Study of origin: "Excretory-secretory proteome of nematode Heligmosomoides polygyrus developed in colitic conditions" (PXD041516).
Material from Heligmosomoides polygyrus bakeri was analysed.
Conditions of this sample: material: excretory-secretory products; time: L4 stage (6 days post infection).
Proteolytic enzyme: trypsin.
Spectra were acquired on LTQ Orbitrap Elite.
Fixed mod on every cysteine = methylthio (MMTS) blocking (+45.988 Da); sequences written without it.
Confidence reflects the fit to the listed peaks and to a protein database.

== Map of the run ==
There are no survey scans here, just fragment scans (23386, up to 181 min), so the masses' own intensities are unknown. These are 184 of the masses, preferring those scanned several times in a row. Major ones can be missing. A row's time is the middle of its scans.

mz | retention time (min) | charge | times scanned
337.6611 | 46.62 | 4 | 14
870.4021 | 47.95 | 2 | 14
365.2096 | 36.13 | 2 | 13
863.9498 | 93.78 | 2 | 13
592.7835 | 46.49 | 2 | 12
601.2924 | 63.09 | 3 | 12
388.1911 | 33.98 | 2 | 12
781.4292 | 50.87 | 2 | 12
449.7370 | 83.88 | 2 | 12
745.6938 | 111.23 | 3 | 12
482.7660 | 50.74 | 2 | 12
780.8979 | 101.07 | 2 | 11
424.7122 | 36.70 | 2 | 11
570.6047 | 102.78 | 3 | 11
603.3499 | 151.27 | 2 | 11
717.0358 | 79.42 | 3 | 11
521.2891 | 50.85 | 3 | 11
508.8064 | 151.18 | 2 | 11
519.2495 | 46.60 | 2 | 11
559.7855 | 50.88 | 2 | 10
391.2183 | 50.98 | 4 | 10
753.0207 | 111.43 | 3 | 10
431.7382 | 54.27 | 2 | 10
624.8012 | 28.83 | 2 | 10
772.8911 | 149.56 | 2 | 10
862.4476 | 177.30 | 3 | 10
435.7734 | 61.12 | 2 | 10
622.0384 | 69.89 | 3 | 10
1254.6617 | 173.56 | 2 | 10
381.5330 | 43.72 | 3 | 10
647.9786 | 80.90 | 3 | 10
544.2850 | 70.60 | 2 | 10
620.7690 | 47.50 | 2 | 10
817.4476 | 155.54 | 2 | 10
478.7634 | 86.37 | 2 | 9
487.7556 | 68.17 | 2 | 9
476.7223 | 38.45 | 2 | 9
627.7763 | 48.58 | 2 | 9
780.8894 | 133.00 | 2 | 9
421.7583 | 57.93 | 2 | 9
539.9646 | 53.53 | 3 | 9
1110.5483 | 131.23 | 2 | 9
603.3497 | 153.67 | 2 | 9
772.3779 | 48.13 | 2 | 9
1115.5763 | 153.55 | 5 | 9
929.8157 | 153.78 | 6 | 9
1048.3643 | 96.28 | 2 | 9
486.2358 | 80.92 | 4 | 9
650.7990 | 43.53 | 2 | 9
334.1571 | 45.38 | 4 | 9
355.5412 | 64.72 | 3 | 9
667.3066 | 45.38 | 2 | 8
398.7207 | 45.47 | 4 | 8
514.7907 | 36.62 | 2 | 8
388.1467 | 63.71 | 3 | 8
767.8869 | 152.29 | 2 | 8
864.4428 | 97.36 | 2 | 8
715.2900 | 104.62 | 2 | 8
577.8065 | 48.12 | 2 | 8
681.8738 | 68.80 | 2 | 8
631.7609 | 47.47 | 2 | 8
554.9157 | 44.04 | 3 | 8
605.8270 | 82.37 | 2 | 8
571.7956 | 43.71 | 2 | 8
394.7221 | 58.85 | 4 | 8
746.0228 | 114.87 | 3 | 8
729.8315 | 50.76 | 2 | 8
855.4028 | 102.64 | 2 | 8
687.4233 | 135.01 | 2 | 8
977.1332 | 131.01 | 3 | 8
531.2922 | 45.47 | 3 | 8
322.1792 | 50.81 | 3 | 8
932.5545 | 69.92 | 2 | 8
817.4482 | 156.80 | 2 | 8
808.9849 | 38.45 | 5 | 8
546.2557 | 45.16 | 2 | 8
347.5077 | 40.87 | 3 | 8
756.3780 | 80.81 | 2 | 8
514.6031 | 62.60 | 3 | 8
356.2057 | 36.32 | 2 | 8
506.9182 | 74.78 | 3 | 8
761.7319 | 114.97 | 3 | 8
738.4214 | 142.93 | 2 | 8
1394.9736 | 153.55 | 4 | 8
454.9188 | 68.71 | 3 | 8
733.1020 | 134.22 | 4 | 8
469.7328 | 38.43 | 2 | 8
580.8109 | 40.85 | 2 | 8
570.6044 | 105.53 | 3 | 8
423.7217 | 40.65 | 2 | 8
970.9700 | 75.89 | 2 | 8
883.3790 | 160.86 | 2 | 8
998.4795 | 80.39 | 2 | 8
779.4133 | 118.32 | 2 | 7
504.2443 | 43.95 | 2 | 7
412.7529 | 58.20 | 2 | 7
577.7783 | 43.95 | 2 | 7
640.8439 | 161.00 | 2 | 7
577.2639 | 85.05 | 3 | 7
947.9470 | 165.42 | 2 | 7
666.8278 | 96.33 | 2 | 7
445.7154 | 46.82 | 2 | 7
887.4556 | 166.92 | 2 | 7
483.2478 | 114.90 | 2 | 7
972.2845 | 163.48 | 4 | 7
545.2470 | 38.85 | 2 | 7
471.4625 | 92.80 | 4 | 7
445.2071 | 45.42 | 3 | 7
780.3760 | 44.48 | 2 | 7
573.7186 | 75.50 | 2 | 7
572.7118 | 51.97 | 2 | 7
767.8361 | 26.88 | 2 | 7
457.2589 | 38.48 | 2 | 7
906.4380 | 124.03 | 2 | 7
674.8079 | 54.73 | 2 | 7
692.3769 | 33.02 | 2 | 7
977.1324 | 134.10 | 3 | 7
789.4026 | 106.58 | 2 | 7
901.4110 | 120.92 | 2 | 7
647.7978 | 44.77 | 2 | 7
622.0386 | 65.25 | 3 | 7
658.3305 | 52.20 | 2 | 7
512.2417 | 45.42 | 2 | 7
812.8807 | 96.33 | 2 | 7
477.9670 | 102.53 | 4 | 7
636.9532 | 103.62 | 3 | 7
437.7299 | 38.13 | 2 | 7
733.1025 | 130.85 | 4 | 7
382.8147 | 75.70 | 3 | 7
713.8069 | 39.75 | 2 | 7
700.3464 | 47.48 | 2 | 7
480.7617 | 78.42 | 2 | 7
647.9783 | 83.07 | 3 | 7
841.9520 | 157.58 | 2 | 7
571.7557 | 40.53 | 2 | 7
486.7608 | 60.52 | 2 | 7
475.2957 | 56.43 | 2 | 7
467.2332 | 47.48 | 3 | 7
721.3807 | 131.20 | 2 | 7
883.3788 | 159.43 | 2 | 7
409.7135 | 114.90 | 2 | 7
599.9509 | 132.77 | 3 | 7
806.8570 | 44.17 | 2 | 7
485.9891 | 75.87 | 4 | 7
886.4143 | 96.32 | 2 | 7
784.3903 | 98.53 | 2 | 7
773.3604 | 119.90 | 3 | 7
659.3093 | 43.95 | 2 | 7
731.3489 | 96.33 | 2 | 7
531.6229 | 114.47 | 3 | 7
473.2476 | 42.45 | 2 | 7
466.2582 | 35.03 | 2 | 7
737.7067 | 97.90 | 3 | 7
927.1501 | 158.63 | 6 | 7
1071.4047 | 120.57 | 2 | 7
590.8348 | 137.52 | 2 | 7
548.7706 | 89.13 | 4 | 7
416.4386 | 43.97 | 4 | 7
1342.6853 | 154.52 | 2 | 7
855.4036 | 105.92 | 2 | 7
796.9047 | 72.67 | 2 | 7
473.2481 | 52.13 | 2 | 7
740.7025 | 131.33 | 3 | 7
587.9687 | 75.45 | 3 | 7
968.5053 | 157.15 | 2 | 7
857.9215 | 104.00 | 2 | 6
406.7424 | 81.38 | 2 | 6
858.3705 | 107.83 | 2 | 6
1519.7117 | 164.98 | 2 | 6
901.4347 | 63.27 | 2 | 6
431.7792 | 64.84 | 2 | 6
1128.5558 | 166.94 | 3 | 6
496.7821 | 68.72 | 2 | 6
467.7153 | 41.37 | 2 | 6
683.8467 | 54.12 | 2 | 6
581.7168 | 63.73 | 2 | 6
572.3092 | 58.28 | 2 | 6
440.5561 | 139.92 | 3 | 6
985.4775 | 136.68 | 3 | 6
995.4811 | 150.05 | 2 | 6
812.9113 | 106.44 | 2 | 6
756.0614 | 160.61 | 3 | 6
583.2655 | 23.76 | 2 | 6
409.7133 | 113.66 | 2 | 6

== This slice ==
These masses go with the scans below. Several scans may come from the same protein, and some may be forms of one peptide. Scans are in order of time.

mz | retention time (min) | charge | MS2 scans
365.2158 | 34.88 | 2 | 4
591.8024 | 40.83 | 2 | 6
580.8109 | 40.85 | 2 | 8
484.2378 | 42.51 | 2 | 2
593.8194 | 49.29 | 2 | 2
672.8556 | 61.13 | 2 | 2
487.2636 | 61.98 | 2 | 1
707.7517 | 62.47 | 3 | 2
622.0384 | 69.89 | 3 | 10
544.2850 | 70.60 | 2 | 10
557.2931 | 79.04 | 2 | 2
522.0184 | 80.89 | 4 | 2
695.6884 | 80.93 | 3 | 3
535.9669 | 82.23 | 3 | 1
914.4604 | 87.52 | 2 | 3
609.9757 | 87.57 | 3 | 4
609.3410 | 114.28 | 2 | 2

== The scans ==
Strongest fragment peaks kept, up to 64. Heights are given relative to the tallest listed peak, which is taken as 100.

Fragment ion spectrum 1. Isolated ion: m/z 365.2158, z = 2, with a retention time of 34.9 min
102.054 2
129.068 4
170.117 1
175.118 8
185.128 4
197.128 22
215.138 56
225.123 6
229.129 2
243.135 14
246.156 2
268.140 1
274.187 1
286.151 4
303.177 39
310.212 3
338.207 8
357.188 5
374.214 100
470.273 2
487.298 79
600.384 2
Peak identities:
175.118 y1 +R
246.156 y2 +A
303.177 y3 +G
374.214 y4 +A
487.298 y5 +I
600.384 y6 +I
243.135 b2 +EI
229.129 y2-NH3
286.151 y3-NH3
357.188 y4-NH3
470.273 y5-NH3
225.123 b2-H2O
338.207 b3-H2O
102.054 a1
215.138 a2
185.128 internal IA
Rank 1: EIIAGAR
How sure: secure
From: Fatty-acid and retinol-binding protein 1 (HPBE_LOCUS23575, A0A183GLK6)

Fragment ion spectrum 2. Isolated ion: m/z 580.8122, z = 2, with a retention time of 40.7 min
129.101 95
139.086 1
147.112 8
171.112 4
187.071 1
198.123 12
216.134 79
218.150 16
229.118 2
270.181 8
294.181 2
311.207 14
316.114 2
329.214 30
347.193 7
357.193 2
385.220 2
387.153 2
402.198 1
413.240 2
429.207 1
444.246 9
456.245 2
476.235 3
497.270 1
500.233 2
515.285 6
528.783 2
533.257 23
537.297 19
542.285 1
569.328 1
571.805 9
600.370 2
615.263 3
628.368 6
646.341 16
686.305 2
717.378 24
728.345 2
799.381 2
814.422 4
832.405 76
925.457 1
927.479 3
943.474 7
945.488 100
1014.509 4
Peak identities:
147.112 y1 +K
218.150 y2 +A
347.193 y3 +E
476.235 y4 +E
533.257 y5 +G
646.341 y6 +L
717.378 y7 +A
832.405 y8 +D
945.488 y9 +I
537.297 y10(2+) +K
216.134 b2 +SK
444.246 b4 +ID
515.285 b5 +A
628.368 b6 +L
814.422 b8 +GE
943.474 b9 +E
1014.509 b10 +A
129.101 y1-H2O
927.479 y9-H2O
528.783 y10-NH3(2+)
198.123 b2-H2O
311.207 b3-H2O
497.270 b5-H2O
925.457 b9-H2O
600.370 a6
571.805 prec-H2O(2+)
171.112 internal LG
187.071 internal DA
229.118 internal ID
316.114 internal GEE
387.153 internal GEEA
413.240 internal IDAL
Rank 1: SKIDALGEEAK
How sure: secure
From: Fatty-acid and retinol-binding protein 1 (HPBE_LOCUS23575, A0A183GLK6)

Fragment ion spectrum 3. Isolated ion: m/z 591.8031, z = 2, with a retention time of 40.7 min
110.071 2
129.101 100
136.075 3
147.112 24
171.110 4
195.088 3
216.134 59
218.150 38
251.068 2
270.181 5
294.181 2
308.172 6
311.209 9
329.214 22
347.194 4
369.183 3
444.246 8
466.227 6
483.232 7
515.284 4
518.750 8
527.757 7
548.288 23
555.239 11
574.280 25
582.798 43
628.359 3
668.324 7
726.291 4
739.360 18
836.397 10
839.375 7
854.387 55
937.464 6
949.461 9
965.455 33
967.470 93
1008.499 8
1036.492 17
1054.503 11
Against scan 2, the neutral mass is about 21.98 Da heavier. Recurring here: that scan's b2, b4, b5, b6, y1, y2 and y3. Shifted by that mass: that scan's b9 to 965.455, b10 to 1036.492, y5 to 555.239, y6 to 668.324, y7 to 739.360.
Peak identities:
147.112 y1 +K
218.150 y2 +A
347.194 y3 +E
555.239 y5 +GE[+21.9819]
668.324 y6 +L
739.360 y7 +A
854.387 y8 +D
967.470 y9 +I
548.288 y10(2+) +K
216.134 b2 +SK
329.214 b3 +I
444.246 b4 +D
515.284 b5 +A
628.359 b6 +L
965.455 b9 +GE[+21.9819]E
483.232 b9(2+)
1036.492 b10 +A
518.750 b10(2+)
129.101 y1-H2O
949.461 y9-H2O
311.209 b3-H2O
937.464 a9
1008.499 a10
582.798 prec-H2O(2+)
Rank 1: SKIDALGEEAK with a sodium ion in place of a proton (+21.982 Da); the site is not settled
How sure: probable
From: Fatty-acid and retinol-binding protein 1 (HPBE_LOCUS23575, A0A183GLK6)

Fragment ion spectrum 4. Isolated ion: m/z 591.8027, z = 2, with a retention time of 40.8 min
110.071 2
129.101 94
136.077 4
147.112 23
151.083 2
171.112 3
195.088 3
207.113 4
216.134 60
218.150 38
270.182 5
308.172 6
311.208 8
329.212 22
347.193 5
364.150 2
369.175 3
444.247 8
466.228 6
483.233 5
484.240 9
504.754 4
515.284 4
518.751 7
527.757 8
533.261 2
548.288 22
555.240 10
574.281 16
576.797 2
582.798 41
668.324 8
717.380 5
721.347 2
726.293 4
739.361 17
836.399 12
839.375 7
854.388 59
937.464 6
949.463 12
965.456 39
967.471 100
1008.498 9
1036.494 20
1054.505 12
The same precursor as scan 3 and at about the same time. Shared peaks include that scan's y2, y3, y5, y6, y7, y8, y9 and y10(2+).
Peak identities:
147.112 y1 +K
218.150 y2 +A
347.193 y3 +E
555.240 y5 +GE[+21.9819]
668.324 y6 +L
739.361 y7 +A
854.388 y8 +D
967.471 y9 +I
484.240 y9(2+)
548.288 y10(2+) +K
216.134 b2 +SK
444.247 b4 +ID
515.284 b5 +A
965.456 b9
483.233 b9(2+)
1036.494 b10 +A
518.751 b10(2+)
129.101 y1-H2O
721.347 y7-H2O
949.463 y9-H2O
311.208 b3-H2O
937.464 a9
1008.498 a10
582.798 prec-H2O(2+)
171.112 internal LG
Rank 1: SKIDALGEEAK with a sodium ion in place of a proton (+21.982 Da) (unlocalised)
How sure: probable
From: Fatty-acid and retinol-binding protein 1 (HPBE_LOCUS23575, A0A183GLK6)

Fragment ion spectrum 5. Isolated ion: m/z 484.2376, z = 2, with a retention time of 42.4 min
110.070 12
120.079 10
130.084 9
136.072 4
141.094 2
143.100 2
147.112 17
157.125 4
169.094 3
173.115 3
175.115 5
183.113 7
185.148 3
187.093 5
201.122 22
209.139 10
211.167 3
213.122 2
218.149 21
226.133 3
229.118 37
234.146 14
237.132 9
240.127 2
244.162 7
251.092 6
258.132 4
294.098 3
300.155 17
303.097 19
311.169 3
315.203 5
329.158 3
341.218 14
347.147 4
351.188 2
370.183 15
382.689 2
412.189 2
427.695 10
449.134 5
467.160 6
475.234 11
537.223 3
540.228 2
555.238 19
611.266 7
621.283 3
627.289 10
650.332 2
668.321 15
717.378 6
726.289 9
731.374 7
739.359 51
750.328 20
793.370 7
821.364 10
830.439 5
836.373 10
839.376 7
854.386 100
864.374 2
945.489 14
Compared with scan 4, the neutral mass is about 215.13 Da lighter. Recurring here: scan 4's y1, y2, y5, y6, y7 and y8. Moved by the same mass: that scan's b4 to 229.118 (b2 here), b5 to 300.155 (b3 here), b9 to 750.328 (b7 here), b10 to 821.364 (b8 here).
Peak identities:
147.112 y1 +K
218.149 y2 +A
555.238 y5 +GE[+21.9819]E
668.321 y6 +L
739.359 y7 +A
370.183 y7(2+)
854.386 y8 +D
427.695 y8(2+)
229.118 b2 +ID
300.155 b3 +A
621.283 b6 +LGE[+21.9819]
750.328 b7 +E
821.364 b8 +A
130.084 y1-NH3
537.223 y5-H2O
836.373 y8-H2O
201.122 a2
793.370 a8
475.234 prec-H2O(2+)
Rank 1: IDALGEEAK with a sodium ion in place of a proton (+21.982 Da); the site is not settled
How sure: probable
From: Fatty-acid and retinol-binding protein 1 (HPBE_LOCUS23575, A0A183GLK6)

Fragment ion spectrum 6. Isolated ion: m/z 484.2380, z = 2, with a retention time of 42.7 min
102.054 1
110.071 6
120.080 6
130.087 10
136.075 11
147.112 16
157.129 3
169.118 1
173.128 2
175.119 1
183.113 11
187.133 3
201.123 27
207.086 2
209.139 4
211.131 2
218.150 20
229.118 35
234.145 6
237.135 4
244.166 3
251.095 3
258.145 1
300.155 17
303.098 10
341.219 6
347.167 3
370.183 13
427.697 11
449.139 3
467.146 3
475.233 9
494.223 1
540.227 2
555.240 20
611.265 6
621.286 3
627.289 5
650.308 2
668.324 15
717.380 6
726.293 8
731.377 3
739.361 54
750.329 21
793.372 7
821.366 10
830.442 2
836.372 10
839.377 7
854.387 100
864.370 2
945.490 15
Same precursor as scan 5 and at about the same time. Shared peaks include that scan's y1, y2, y5, y6, y7, y7(2+), y8 and y8(2+).
Peak identities:
147.112 y1 +K
218.150 y2 +A
555.240 y5 +GE[+21.9819]E
668.324 y6 +L
739.361 y7 +A
370.183 y7(2+)
854.387 y8 +D
427.697 y8(2+)
229.118 b2 +ID
300.155 b3 +A
621.286 b6 +LGE[+21.9819]
750.329 b7 +E
821.366 b8 +A
130.087 y1-NH3
650.308 y6-H2O
836.372 y8-H2O
201.123 a2
793.372 a8
475.233 prec-H2O(2+)
102.054 immonium E
Rank 1: IDALGEEAK with a sodium ion in place of a proton (+21.982 Da) (unlocalised)
How sure: probable
From: Fatty-acid and retinol-binding protein 1 (HPBE_LOCUS23575, A0A183GLK6)

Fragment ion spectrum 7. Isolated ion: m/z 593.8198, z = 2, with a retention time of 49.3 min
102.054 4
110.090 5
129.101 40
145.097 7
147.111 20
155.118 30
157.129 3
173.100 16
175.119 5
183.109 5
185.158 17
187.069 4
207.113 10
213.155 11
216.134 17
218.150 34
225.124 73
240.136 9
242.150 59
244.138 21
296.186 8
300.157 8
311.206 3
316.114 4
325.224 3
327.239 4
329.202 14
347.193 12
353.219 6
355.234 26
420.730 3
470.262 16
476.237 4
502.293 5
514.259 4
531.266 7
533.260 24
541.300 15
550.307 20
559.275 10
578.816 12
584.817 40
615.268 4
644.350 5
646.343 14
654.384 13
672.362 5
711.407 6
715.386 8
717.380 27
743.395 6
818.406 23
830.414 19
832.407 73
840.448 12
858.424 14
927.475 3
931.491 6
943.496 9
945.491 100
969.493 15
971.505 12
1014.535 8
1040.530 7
Relative to scan 2, this peptide measures about 26.02 Da heavier. The peaks in common include scan 2's y2, y3, y4, y5, y6, y7, y8 and y9. Moved by the same mass: that scan's b2 to 242.150, b4 to 470.262, b5 to 541.300, b6 to 654.384, b8 to 840.448.
Peak identities:
147.111 y1 +K
218.150 y2 +A
347.193 y3 +E
476.237 y4 +E
533.260 y5 +G
646.343 y6 +L
717.380 y7 +A
832.407 y8 +D
945.491 y9 +I
242.150 b2 +[+26.0157]-SK
355.234 b3 +I
470.262 b4 +D
541.300 b5 +A
654.384 b6 +L
711.407 b7 +G
840.448 b8 +E
420.730 b8(2+)
969.493 b9 +E
1040.530 b10 +A
129.101 y1-H2O
927.475 y9-H2O
225.124 b2-NH3
327.239 a3
584.817 prec-H2O(2+)
300.157 internal IDA
316.114 internal GEE
102.054 immonium E
Rank 1: [+26.0157]-SKIDALGEEAK
How sure: favoured
From: Fatty-acid and retinol-binding protein 1 (HPBE_LOCUS23575, A0A183GLK6), if the peptide is right

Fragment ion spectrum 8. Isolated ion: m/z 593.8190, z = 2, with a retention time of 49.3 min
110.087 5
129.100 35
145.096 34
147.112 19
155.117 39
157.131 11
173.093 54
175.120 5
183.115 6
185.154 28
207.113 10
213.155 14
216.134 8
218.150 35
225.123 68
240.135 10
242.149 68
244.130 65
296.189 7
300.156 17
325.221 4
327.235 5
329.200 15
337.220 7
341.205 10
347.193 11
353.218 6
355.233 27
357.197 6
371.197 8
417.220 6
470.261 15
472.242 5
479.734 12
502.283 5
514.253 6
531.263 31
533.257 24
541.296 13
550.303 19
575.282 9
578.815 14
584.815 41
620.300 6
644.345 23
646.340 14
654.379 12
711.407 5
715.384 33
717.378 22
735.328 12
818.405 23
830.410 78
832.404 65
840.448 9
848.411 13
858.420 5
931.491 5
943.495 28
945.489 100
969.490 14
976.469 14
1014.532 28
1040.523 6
Compared with scan 2, the neutral mass is about 26.01 Da heavier. Recurring here: scan 2's y1, y2, y3, y5, y6, y7, y8 and y9. Shifted by that mass: scan 2's b2 to 242.149, b4 to 470.261, b5 to 541.296, b6 to 654.379, b8 to 840.448.
Peak identities:
147.112 y1 +K
218.150 y2 +A
347.193 y3 +E
533.257 y5 +GE
646.340 y6 +L
717.378 y7 +A
832.404 y8 +D
945.489 y9 +I
242.149 b2 +[+26.0157]-SK
355.233 b3 +I
470.261 b4 +D
541.296 b5 +A
654.379 b6 +L
711.407 b7 +G
840.448 b8 +E
969.490 b9 +E
1040.523 b10 +A
225.123 b2-NH3
337.220 b3-H2O
327.235 a3
584.815 prec-H2O(2+)
300.156 internal IDA
Rank 1: [+26.0157]-SKIDALGEEAK
How sure: favoured
From: Fatty-acid and retinol-binding protein 1 (HPBE_LOCUS23575, A0A183GLK6), if the peptide is right

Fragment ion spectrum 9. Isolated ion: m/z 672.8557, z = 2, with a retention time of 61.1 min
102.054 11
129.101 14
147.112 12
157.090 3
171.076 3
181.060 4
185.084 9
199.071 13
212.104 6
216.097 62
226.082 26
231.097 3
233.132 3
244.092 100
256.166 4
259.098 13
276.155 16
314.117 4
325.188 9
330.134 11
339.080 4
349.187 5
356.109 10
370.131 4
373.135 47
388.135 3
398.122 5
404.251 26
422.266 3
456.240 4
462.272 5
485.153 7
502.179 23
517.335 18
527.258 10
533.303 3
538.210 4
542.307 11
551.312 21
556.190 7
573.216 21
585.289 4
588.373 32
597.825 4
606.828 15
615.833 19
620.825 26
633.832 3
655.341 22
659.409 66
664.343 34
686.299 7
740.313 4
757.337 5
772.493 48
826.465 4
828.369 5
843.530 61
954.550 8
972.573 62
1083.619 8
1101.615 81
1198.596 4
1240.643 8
Peak identities:
147.112 y1 +K
276.155 y2 +E
404.251 y3 +K
517.335 y4 +L
588.373 y5 +A
659.409 y6 +A
772.493 y7 +L
843.530 y8 +A
422.266 y8(2+)
972.573 y9 +E
1101.615 y10 +E
551.312 y10(2+)
615.833 y11(2+) +E
244.092 b2 +NE
373.135 b3 +E
502.179 b4 +E
573.216 b5 +A
686.299 b6 +L
757.337 b7 +A
828.369 b8 +A
1198.596 b11 +LKE
129.101 y1-H2O
542.307 y10-H2O(2+)
606.828 y11-H2O(2+)
226.082 b2-H2O
356.109 b3-NH3
485.153 b4-NH3
556.190 b5-NH3
740.313 b7-NH3
216.097 a2
664.343 prec-NH3(2+)
256.166 internal ALA
388.135 internal EEE
102.054 immonium E
Rank 1: NEEEALAALKEK
How sure: secure
From: Fatty-acid and retinol-binding protein 1 (HPBE_LOCUS23575, A0A183GLK6)

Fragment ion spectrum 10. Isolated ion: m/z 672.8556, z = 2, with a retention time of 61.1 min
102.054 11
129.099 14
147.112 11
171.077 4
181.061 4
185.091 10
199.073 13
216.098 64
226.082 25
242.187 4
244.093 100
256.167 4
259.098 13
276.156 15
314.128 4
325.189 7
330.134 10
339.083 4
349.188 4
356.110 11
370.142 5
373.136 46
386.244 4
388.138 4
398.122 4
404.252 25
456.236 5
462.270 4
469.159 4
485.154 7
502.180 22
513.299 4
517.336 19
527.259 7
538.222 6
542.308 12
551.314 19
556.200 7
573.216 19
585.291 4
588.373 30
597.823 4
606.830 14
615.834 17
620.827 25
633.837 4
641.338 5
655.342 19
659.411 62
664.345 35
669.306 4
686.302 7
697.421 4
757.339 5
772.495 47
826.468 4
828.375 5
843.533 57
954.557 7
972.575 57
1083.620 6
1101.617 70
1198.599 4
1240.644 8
Same precursor as scan 9 and at about the same time. Recurring here: scan 9's y5, y6, y7, y8, y9, y10, y10(2+) and y11(2+).
Peak identities:
147.112 y1 +K
276.156 y2 +E
404.252 y3 +K
517.336 y4 +L
588.373 y5 +A
659.411 y6 +A
772.495 y7 +L
843.533 y8 +A
972.575 y9 +E
1101.617 y10 +E
551.314 y10(2+)
615.834 y11(2+) +E
244.093 b2 +NE
373.136 b3 +E
502.180 b4 +E
573.216 b5 +A
686.302 b6 +L
757.339 b7 +A
828.375 b8 +A
1198.599 b11 +LKE
386.244 y3-H2O
954.557 y9-H2O
542.308 y10-H2O(2+)
606.830 y11-H2O(2+)
226.082 b2-H2O
356.110 b3-NH3
485.154 b4-NH3
216.098 a2
664.345 prec-NH3(2+)
242.187 internal LK
256.167 internal ALA
388.138 internal EEE
102.054 immonium E
Rank 1: NEEEALAALKEK
How sure: secure
From: Fatty-acid and retinol-binding protein 1 (HPBE_LOCUS23575, A0A183GLK6)

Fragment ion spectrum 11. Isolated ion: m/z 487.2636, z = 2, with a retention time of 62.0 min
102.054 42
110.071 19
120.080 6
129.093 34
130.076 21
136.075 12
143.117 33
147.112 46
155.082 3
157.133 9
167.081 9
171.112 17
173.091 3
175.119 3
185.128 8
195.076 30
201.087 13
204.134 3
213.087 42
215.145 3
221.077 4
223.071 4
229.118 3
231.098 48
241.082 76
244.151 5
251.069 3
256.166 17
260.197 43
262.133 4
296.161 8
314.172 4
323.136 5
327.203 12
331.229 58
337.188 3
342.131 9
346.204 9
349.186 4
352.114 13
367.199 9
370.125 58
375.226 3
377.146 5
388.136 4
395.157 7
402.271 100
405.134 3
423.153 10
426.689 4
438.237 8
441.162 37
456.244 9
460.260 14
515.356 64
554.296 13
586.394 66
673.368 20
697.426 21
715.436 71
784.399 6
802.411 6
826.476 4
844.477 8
Peak identities:
147.112 y1 +K
260.197 y2 +L
402.271 y4 +AA
515.356 y5 +L
586.394 y6 +A
715.436 y7 +E
844.477 y8 +E
388.136 b3 +EEE
697.426 y7-H2O
826.476 y8-H2O
241.082 b2-H2O
370.125 b3-H2O
441.162 b4-H2O
102.054 a1
231.098 a2
157.133 internal AL-CO
173.091 internal EA-CO
185.128 internal AL
201.087 internal EA
256.166 internal ALA
296.161 internal EAL-H2O
314.172 internal EAL
327.203 internal ALAA
Rank 1: EEEALAALK
How sure: secure
From: Fatty-acid and retinol-binding protein 1 (HPBE_LOCUS23575, A0A183GLK6)

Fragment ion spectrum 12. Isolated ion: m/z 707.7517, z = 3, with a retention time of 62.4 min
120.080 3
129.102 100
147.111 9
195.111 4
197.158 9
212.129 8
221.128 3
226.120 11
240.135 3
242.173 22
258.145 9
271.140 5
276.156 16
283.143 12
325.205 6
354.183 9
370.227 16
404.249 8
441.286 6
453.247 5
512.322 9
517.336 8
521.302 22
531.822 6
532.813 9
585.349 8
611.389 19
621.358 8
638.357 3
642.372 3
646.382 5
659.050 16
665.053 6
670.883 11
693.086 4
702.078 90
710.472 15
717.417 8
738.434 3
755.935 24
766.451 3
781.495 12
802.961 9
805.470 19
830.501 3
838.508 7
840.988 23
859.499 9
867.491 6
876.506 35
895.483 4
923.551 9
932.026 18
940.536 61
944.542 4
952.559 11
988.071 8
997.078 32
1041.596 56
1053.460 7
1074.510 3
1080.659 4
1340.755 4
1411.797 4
Peak identities:
147.111 y1 +K
276.156 y2 +E
404.249 y3 +K
517.336 y4 +L
646.382 y5 +E
717.417 y6 +A
830.501 y7 +L
944.542 y8 +N
1041.596 y9 +P
521.302 y9(2+)
585.349 y10(2+) +K
642.372 y11(2+) +N
1340.755 y12 +G
670.883 y12(2+)
1411.797 y13 +A
755.935 y14(2+) +V
805.470 y15(2+) +V
840.988 y16(2+) +A
876.506 y17(2+) +A
940.536 y18(2+) +Q
997.078 y19(2+) +I
665.053 y19(3+)
441.286 b4
512.322 b5 +A
611.389 b6 +V
781.495 b8 +VA
952.559 b10 +GN
1080.659 b11 +K
738.434 b15(2+)
802.961 b16(2+) +E
859.499 b17(2+) +L
923.551 b18(2+) +K
988.071 b19(2+) +E
129.102 y1-H2O
258.145 y2-H2O
932.026 y18-NH3(2+)
531.822 b11-H2O(2+)
702.078 prec-NH3(3+)
271.140 internal QAA
638.357 internal PNLAEL
Rank 1: KIQAAVVAGNKPNLAELKEK
How sure: secure
From: Fatty-acid and retinol-binding protein 1 (HPBE_LOCUS23575, A0A183GLK6)

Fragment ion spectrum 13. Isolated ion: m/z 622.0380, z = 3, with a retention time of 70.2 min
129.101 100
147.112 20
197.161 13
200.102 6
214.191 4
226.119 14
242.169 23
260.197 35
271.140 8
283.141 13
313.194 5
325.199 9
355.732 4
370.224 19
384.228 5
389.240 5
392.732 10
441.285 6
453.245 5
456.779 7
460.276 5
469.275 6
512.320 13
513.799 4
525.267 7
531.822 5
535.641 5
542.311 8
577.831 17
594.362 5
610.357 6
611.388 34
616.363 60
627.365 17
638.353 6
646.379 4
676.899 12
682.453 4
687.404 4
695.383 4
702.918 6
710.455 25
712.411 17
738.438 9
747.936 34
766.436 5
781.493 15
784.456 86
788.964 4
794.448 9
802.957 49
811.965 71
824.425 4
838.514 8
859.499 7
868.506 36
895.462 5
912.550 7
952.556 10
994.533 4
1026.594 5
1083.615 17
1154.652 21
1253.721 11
Compared with scan 12, the neutral mass is about 257.14 Da lighter. Recurring here: that scan's b5, b6, b8, b10, b15(2+), b16(2+), b17(2+) and y1. Shifted by that mass: that scan's y4 to 260.197 (y2 here), y5 to 389.240 (y3 here), y6 to 460.276 (y4 here), y8 to 687.404 (y6 here), y9 to 784.456 (y7 here).
Peak identities:
147.112 y1 +K
260.197 y2 +L
389.240 y3 +E
460.276 y4 +A
687.404 y6 +NL
784.456 y7 +P
392.732 y7(2+)
912.550 y8 +K
456.779 y8(2+)
1026.594 y9 +N
513.799 y9(2+)
1083.615 y10 +G
542.311 y10(2+)
1154.652 y11 +A
577.831 y11(2+)
1253.721 y12 +V
627.365 y12(2+)
676.899 y13(2+) +V
712.411 y14(2+) +A
747.936 y15(2+) +A
811.965 y16(2+) +Q
868.506 y17(2+) +I
441.285 b4
512.320 b5 +A
611.388 b6 +V
710.455 b7 +V
355.732 b7(2+)
781.493 b8 +A
838.514 b9 +G
952.556 b10 +N
646.379 b13(2+) +KPN
702.918 b14(2+) +L
738.438 b15(2+) +A
802.957 b16(2+) +E
859.499 b17(2+) +L
129.101 y1-H2O
594.362 b6-NH3
531.822 b11-H2O(2+)
794.448 b16-NH3(2+)
214.191 a2
616.363 prec-NH3(3+)
200.102 internal QA
271.140 internal QAA
525.267 internal PNLAE
638.353 internal PNLAEL
Rank 1: KIQAAVVAGNKPNLAELK
How sure: secure
From: Fatty-acid and retinol-binding protein 1 (HPBE_LOCUS23575, A0A183GLK6)

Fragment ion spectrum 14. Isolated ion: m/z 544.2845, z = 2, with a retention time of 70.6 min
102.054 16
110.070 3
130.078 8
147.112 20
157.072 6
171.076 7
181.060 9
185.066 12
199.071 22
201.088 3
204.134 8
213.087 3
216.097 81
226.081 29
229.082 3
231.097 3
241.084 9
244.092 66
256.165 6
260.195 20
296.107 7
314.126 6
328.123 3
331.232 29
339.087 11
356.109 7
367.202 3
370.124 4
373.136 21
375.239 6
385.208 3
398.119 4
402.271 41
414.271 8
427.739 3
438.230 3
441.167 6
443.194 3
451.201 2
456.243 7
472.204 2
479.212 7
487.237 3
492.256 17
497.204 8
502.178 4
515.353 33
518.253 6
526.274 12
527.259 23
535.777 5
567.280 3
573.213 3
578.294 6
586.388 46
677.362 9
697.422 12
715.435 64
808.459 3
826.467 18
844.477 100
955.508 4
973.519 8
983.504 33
Against scan 11, this peptide measures about 114.04 Da heavier. Recurring here: that scan's y1, y2, y4, y5, y6, y7 and y8. Shifted by that mass: scan 11's b3 to 502.178 (b4 here).
Peak identities:
147.112 y1 +K
260.195 y2 +L
331.232 y3 +A
402.271 y4 +A
515.353 y5 +L
586.388 y6 +A
715.435 y7 +E
844.477 y8 +E
973.519 y9 +E
244.092 b2 +NE
373.136 b3 +E
502.178 b4 +E
573.213 b5 +A
697.422 y7-H2O
826.467 y8-H2O
955.508 y9-H2O
226.081 b2-H2O
356.109 b3-NH3
216.097 a2
535.777 prec-NH3(2+)
201.088 internal EA
256.165 internal ALA
385.208 internal EALA
102.054 immonium E
Rank 1: NEEEALAALK
How sure: secure
From: Fatty-acid and retinol-binding protein 1 (HPBE_LOCUS23575, A0A183GLK6)

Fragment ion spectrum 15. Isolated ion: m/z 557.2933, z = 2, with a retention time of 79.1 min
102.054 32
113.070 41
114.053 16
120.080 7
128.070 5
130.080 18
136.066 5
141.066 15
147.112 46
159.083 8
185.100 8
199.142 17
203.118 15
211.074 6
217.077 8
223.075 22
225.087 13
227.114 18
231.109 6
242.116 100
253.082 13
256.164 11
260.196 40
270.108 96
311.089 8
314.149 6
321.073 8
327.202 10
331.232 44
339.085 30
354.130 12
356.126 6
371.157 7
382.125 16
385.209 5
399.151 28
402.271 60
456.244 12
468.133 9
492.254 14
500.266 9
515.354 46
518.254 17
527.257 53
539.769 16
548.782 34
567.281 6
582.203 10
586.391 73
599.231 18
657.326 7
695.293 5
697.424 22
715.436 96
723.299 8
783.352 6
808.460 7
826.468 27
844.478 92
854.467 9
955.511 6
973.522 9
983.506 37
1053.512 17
Against scan 14, the neutral mass is about 26.02 Da heavier. Recurring here: scan 14's y2, y3, y4, y5, y6, y7, y8 and y9. Moved by the same mass: scan 14's b2 to 270.108, b3 to 399.151, b5 to 599.231.
Peak identities:
147.112 y1 +K
260.196 y2 +L
331.232 y3 +A
402.271 y4 +A
515.354 y5 +L
586.391 y6 +A
715.436 y7 +E
844.478 y8 +E
973.522 y9 +E
141.066 b1 +[+26.0157]-N
270.108 b2 +E
399.151 b3 +E
599.231 b5 +EA
783.352 b7 +LA
697.424 y7-H2O
826.468 y8-H2O
955.511 y9-H2O
253.082 b2-NH3
382.125 b3-NH3
582.203 b5-NH3
695.293 b6-NH3
113.070 a1
242.116 a2
371.157 a3
548.782 prec-NH3(2+)
256.164 internal ALA
327.202 internal ALAA
385.209 internal EALA
102.054 immonium E
Rank 1: [+26.0157]-NEEEALAALK
How sure: favoured
From: Fatty-acid and retinol-binding protein 1 (HPBE_LOCUS23575, A0A183GLK6), if the peptide is right

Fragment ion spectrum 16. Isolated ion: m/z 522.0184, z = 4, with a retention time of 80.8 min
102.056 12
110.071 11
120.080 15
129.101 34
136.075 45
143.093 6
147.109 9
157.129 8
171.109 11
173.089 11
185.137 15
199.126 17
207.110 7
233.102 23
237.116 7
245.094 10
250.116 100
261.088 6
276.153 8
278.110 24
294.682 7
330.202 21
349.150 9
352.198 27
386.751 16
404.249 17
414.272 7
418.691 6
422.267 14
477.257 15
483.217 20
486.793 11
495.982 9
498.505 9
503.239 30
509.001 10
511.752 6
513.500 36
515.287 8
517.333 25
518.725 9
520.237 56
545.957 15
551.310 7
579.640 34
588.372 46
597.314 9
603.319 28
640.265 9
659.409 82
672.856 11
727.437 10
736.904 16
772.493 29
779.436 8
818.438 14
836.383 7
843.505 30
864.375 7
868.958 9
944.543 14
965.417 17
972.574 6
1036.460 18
Against scan 9, the neutral mass is about 740.35 Da heavier. Shared peaks include scan 9's y3, y4, y5, y6, y7, y8(2+), y9 and y10(2+).
Peak identities:
276.153 y2 +EK
404.249 y3 +K
517.333 y4 +L
588.372 y5 +A
659.409 y6 +A
330.202 y6(2+)
772.493 y7 +L
386.751 y7(2+)
422.267 y8(2+) +A
972.574 y9 +E
486.793 y9(2+)
551.310 y10(2+) +E
672.856 y12(2+) +NE
736.904 y13(2+) +K
818.438 y14(2+) +Y
545.957 y14(3+)
868.958 y15(2+) +T
579.640 y15(3+)
603.319 y16(3+) +A
278.110 b2 +NY
349.150 b3 +A
129.101 y1-H2O
261.088 b2-NH3
250.116 a2
102.056 immonium E
136.075 immonium Y
Rank 1: NYATYKNEEEALAALKEK
How sure: secure
From: Fatty-acid and retinol-binding protein 1 (HPBE_LOCUS23575, A0A183GLK6)

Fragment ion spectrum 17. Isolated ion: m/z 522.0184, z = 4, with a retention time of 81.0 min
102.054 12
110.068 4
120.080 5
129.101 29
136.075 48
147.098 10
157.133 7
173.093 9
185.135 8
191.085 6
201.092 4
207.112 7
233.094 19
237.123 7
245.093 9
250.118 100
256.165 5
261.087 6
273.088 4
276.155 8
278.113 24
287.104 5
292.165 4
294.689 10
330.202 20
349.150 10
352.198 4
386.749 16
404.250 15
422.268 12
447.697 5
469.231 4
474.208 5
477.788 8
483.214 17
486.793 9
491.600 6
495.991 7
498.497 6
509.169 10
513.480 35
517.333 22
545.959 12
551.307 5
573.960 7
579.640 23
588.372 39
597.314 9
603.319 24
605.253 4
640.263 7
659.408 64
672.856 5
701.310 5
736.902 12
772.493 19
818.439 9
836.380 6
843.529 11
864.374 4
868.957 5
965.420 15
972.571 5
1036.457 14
Same precursor as scan 16 and at about the same time. Recurring here: that scan's y10(2+), y12(2+), y13(2+), y14(2+), y14(3+), y15(2+), y15(3+) and y16(3+).
Peak identities:
276.155 y2 +EK
404.250 y3 +K
517.333 y4 +L
588.372 y5 +A
294.689 y5(2+)
659.408 y6 +A
772.493 y7 +L
386.749 y7(2+)
843.529 y8 +A
422.268 y8(2+)
972.571 y9 +E
486.793 y9(2+)
551.307 y10(2+) +E
672.856 y12(2+) +NE
736.902 y13(2+) +K
491.600 y13(3+)
818.439 y14(2+) +Y
545.959 y14(3+)
868.957 y15(2+) +T
579.640 y15(3+)
603.319 y16(3+) +A
278.113 b2 +NY
349.150 b3 +A
129.101 y1-H2O
477.788 y9-H2O(2+)
261.087 b2-NH3
250.118 a2
173.093 internal AT
256.165 internal ALA
292.165 internal YK
102.054 immonium E
136.075 immonium Y
Rank 1: NYATYKNEEEALAALKEK
How sure: secure
From: Fatty-acid and retinol-binding protein 1 (HPBE_LOCUS23575, A0A183GLK6)

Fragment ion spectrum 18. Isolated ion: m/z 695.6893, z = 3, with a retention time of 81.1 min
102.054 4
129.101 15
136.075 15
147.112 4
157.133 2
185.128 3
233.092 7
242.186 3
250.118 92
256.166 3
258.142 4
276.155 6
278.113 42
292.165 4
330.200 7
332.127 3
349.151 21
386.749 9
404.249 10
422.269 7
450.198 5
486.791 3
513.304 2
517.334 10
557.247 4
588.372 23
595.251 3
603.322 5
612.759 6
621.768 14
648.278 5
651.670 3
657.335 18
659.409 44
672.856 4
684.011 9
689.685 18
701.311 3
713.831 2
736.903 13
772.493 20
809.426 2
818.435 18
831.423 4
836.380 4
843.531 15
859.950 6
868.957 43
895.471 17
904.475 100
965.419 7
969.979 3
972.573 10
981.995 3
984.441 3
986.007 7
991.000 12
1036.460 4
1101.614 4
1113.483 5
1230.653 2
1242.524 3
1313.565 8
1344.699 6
The same neutral mass as scan 16, in a different charge state and at about the same time. The peaks in common include that scan's y8(2+), y9, y9(2+), y12(2+), y13(2+), y14(2+), y15(2+) and y16(3+).
Peak identities:
147.112 y1 +K
276.155 y2 +E
404.249 y3 +K
517.334 y4 +L
588.372 y5 +A
659.409 y6 +A
772.493 y7 +L
386.749 y7(2+)
843.531 y8 +A
422.269 y8(2+)
972.573 y9 +E
486.791 y9(2+)
1101.614 y10 +E
1230.653 y11 +E
1344.699 y12 +N
672.856 y12(2+)
736.903 y13(2+) +K
818.435 y14(2+) +Y
868.957 y15(2+) +T
904.475 y16(2+) +A
603.322 y16(3+)
986.007 y17(2+) +Y
278.113 b2 +NY
349.151 b3 +A
450.198 b4 +T
984.441 b8
1113.483 b9 +E
557.247 b9(2+)
1242.524 b10 +E
621.768 b10(2+)
1313.565 b11 +A
713.831 b12(2+) +L
969.979 b17(2+)
129.101 y1-H2O
258.142 y2-H2O
809.426 y14-H2O(2+)
859.950 y15-H2O(2+)
895.471 y16-H2O(2+)
332.127 b3-NH3
595.251 b5-H2O
612.759 b10-H2O(2+)
648.278 b11-H2O(2+)
250.118 a2
689.685 prec-H2O(3+)
157.133 internal AL-CO
185.128 internal AL
242.186 internal LK
256.166 internal ALA
292.165 internal YK
102.054 immonium E
136.075 immonium Y
Rank 1: NYATYKNEEEALAALKEK
How sure: secure
From: Fatty-acid and retinol-binding protein 1 (HPBE_LOCUS23575, A0A183GLK6)

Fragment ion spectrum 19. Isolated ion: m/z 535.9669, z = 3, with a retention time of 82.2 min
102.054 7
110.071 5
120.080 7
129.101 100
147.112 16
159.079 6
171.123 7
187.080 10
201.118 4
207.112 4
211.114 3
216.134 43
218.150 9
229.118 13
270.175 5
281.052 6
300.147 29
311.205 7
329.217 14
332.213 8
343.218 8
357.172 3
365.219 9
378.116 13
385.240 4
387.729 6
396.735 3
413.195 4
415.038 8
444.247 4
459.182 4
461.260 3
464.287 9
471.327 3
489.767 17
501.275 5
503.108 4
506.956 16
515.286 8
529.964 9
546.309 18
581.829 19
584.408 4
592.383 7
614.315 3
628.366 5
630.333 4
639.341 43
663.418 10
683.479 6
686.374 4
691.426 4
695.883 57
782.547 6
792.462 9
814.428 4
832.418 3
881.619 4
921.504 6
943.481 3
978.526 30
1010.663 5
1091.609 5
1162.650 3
Relative to scan 2, the neutral mass is about 445.27 Da heavier. The peaks in common include that scan's b2, b4, b5, b6, b8, b9, y1 and y2. Shifted by that mass: scan 2's y3 to 792.462 (y7 here), y4 to 921.504 (y8 here), y5 to 978.526 (y9 here), y6 to 1091.609 (y10 here), y7 to 1162.650 (y11 here).
Peak identities:
147.112 y1 +K
218.150 y2 +A
365.219 y3 +F
464.287 y4 +V
592.383 y5 +K
663.418 y6 +A
332.213 y6(2+)
792.462 y7 +E
396.735 y7(2+)
921.504 y8 +E
461.260 y8(2+)
978.526 y9 +G
489.767 y9(2+)
1091.609 y10 +L
546.309 y10(2+)
1162.650 y11 +A
581.829 y11(2+)
639.341 y12(2+) +D
695.883 y13(2+) +I
506.956 y14(3+) +K
216.134 b2 +SK
329.217 b3 +I
444.247 b4 +D
515.286 b5 +A
628.366 b6 +L
814.428 b8 +GE
943.481 b9 +E
129.101 y1-H2O
387.729 y7-H2O(2+)
630.333 y12-H2O(2+)
311.205 b3-H2O
529.964 prec-H2O(3+)
229.118 internal ID
102.054 immonium E
120.080 immonium F
Rank 1: SKIDALGEEAKVFAK
How sure: secure
From: Fatty-acid and retinol-binding protein 1 (HPBE_LOCUS23575, A0A183GLK6)

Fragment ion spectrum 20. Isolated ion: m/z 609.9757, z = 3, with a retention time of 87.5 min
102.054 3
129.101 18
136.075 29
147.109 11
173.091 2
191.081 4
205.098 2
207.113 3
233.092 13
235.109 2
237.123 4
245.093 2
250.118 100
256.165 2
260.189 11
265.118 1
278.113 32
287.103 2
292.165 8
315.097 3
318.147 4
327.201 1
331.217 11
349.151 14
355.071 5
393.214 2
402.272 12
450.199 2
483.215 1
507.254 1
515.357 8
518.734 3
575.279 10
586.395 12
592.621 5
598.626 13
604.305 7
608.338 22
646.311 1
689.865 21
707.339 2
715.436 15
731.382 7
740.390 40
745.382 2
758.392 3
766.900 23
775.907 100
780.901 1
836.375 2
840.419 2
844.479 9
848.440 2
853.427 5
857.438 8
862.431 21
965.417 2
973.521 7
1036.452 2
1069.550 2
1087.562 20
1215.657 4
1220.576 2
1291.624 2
Compared with scan 16, the neutral mass is about 257.14 Da lighter. The peaks in common include that scan's b2 and b3. Moved by the same mass, divided by the ion's charge: that scan's y6 to 402.272 (y4 here), y7 to 515.357 (y5 here), y9 to 715.436 (y7 here), y13(2+) to 608.338 (y11(2+) here), y14(2+) to 689.865 (y12(2+) here).
Peak identities:
402.272 y4
515.357 y5 +L
586.395 y6 +A
715.436 y7 +E
844.479 y8 +E
973.521 y9 +E
1087.562 y10 +N
1215.657 y11 +K
608.338 y11(2+)
689.865 y12(2+) +Y
740.390 y13(2+) +T
775.907 y14(2+) +A
857.438 y15(2+) +Y
278.113 b2 +NY
349.151 b3 +A
450.199 b4 +T
129.101 y1-H2O
1069.550 y10-H2O
731.382 y13-H2O(2+)
766.900 y14-H2O(2+)
848.440 y15-H2O(2+)
250.118 a2
604.305 prec-NH3(3+)
173.091 internal AT
207.113 internal YA-CO
235.109 internal YA
237.123 internal TY-CO
256.165 internal ALA
265.118 internal TY
292.165 internal YK
327.201 internal ALAA
393.214 internal TYK
507.254 internal TYKN
102.054 immonium E
136.075 immonium Y
Rank 1: NYATYKNEEEALAALK
How sure: secure
From: Fatty-acid and retinol-binding protein 1 (HPBE_LOCUS23575, A0A183GLK6)

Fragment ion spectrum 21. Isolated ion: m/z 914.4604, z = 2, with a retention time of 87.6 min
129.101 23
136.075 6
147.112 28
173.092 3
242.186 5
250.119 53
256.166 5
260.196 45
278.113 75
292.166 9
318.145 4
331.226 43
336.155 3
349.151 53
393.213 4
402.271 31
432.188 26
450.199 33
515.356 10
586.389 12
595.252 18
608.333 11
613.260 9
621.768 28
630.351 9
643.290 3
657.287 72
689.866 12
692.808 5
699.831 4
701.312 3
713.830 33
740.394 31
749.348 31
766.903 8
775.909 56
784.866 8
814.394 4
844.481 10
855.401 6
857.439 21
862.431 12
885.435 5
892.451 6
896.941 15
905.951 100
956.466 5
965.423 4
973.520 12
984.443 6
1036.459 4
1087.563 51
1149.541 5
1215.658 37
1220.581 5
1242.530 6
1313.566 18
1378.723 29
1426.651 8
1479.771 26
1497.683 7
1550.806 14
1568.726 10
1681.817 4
Same neutral mass as scan 20, in a different charge state and at about the same time. Recurring here: scan 20's y9, y10, y11, y11(2+), y12(2+), y13(2+), y14(2+) and y15(2+).
Peak identities:
147.112 y1 +K
260.196 y2 +L
402.271 y4 +AA
515.356 y5 +L
586.389 y6 +A
844.481 y8 +EE
973.520 y9 +E
1087.563 y10 +N
1215.658 y11 +K
608.333 y11(2+)
1378.723 y12 +Y
689.866 y12(2+)
1479.771 y13 +T
740.394 y13(2+)
1550.806 y14 +A
775.909 y14(2+)
857.439 y15(2+) +Y
278.113 b2 +NY
349.151 b3 +A
450.199 b4 +T
613.260 b5 +Y
855.401 b7 +KN
984.443 b8 +E
1242.530 b10 +EE
621.768 b10(2+)
1313.566 b11 +A
657.287 b11(2+)
1426.651 b12 +L
713.830 b12(2+)
1497.683 b13 +A
749.348 b13(2+)
1568.726 b14 +A
784.866 b14(2+)
1681.817 b15 +L
129.101 y1-H2O
242.186 y2-H2O
766.903 y14-H2O(2+)
432.188 b4-H2O
595.252 b5-H2O
250.119 a2
905.951 prec-NH3(2+)
173.092 internal AT
256.166 internal ALA
292.166 internal YK
318.145 internal YAT-H2O
336.155 internal YAT
393.213 internal TYK
136.075 immonium Y
Rank 1: NYATYKNEEEALAALK
How sure: secure
From: Fatty-acid and retinol-binding protein 1 (HPBE_LOCUS23575, A0A183GLK6)

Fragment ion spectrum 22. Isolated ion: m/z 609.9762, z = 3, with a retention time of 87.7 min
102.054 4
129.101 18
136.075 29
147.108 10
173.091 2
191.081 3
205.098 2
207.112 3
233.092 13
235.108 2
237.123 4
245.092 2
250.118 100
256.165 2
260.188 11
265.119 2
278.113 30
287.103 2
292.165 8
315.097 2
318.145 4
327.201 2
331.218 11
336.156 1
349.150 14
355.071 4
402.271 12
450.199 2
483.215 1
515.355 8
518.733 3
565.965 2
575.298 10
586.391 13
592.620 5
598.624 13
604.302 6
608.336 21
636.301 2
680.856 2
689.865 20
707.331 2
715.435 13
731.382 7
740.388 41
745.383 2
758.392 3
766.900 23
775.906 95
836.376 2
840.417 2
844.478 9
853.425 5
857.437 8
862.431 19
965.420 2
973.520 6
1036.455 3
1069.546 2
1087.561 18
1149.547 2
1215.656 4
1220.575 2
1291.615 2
Same neutral mass as scan 21, at another charge and at about the same time. Recurring here: that scan's y9, y10, y11, y11(2+), y12(2+), y13(2+), y14(2+) and y15(2+).
Peak identities:
402.271 y4
515.355 y5 +L
586.391 y6 +A
715.435 y7 +E
844.478 y8 +E
973.520 y9 +E
1087.561 y10 +N
1215.656 y11 +K
608.336 y11(2+)
689.865 y12(2+) +Y
740.388 y13(2+) +T
775.906 y14(2+) +A
857.437 y15(2+) +Y
278.113 b2 +NY
349.150 b3 +A
450.199 b4 +T
129.101 y1-H2O
1069.546 y10-H2O
680.856 y12-H2O(2+)
731.382 y13-H2O(2+)
766.900 y14-H2O(2+)
250.118 a2
604.302 prec-NH3(3+)
173.091 internal AT
207.112 internal YA-CO
235.108 internal YA
237.123 internal TY-CO
256.165 internal ALA
265.119 internal TY
292.165 internal YK
318.145 internal YAT-H2O
327.201 internal ALAA
336.156 internal YAT
102.054 immonium E
136.075 immonium Y
Rank 1: NYATYKNEEEALAALK
How sure: secure
From: Fatty-acid and retinol-binding protein 1 (HPBE_LOCUS23575, A0A183GLK6)

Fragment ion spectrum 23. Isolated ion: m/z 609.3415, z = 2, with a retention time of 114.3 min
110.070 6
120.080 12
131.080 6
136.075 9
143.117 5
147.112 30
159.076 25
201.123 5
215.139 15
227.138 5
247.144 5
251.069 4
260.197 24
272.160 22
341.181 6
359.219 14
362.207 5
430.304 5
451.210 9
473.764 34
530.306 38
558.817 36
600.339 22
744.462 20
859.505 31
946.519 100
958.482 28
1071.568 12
Peak identities:
147.112 y1 +K
260.197 y2 +L
430.304 y4 +AV
744.462 y7 +ADK
946.519 y9 +SD
473.764 y9(2+)
530.306 y10(2+) +L
558.817 y11(2+) +G
159.076 b2 +TG
272.160 b3 +L
958.482 b10
1071.568 b11 +L
341.181 b4-H2O
131.080 a2
600.339 prec-H2O(2+)
201.123 internal LS
Rank 1: TGLSDADKAVLK
How sure: secure
From: Fatty-acid and retinol-binding protein 1 (HPBE_LOCUS23575, A0A183GLK6)

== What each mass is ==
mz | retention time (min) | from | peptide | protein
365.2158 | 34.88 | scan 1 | EIIAGAR | Fatty-acid and retinol-binding protein 1 (A0A183GLK6)
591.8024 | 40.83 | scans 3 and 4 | SKIDALGEEAK with a sodium ion in place of a proton (+21.982 Da) (unlocalised) | Fatty-acid and retinol-binding protein 1 (A0A183GLK6)
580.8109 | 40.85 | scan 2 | SKIDALGEEAK | Fatty-acid and retinol-binding protein 1 (A0A183GLK6)
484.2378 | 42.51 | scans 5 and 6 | IDALGEEAK + a sodium ion in place of a proton (+21.982 Da) (site open) | Fatty-acid and retinol-binding protein 1 (A0A183GLK6)
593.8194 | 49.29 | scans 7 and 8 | [+26.0157]-SKIDALGEEAK (uncertain) | Fatty-acid and retinol-binding protein 1 (A0A183GLK6), if the peptide is right
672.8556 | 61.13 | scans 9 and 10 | NEEEALAALKEK | Fatty-acid and retinol-binding protein 1 (A0A183GLK6)
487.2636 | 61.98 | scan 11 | EEEALAALK | Fatty-acid and retinol-binding protein 1 (A0A183GLK6)
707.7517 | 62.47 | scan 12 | KIQAAVVAGNKPNLAELKEK | Fatty-acid and retinol-binding protein 1 (A0A183GLK6)
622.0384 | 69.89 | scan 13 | KIQAAVVAGNKPNLAELK | Fatty-acid and retinol-binding protein 1 (A0A183GLK6)
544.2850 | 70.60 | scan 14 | NEEEALAALK | Fatty-acid and retinol-binding protein 1 (A0A183GLK6)
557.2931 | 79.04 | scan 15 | [+26.0157]-NEEEALAALK (uncertain) | Fatty-acid and retinol-binding protein 1 (A0A183GLK6), if the peptide is right
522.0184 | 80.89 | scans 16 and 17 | NYATYKNEEEALAALKEK | Fatty-acid and retinol-binding protein 1 (A0A183GLK6)
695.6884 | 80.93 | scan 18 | NYATYKNEEEALAALKEK | Fatty-acid and retinol-binding protein 1 (A0A183GLK6)
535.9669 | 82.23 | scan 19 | SKIDALGEEAKVFAK | Fatty-acid and retinol-binding protein 1 (A0A183GLK6)
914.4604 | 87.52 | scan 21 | NYATYKNEEEALAALK | Fatty-acid and retinol-binding protein 1 (A0A183GLK6)
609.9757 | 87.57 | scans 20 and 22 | NYATYKNEEEALAALK | Fatty-acid and retinol-binding protein 1 (A0A183GLK6)
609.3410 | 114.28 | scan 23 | TGLSDADKAVLK | Fatty-acid and retinol-binding protein 1 (A0A183GLK6)

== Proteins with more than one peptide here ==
- Scans 1, 2, 3, 4, 5, 6, 9, 10, 11, 12, 13, 14, 16, 17, 18, 19, 20, 21, 22 and 23: 12 peptides of Fatty-acid and retinol-binding protein 1 (HPBE_LOCUS23575, A0A183GLK6). These scans cover residues 43-54, 59-76 and 93-134 of its 180 residues. Scans 7, 8 and 15 may belong here too.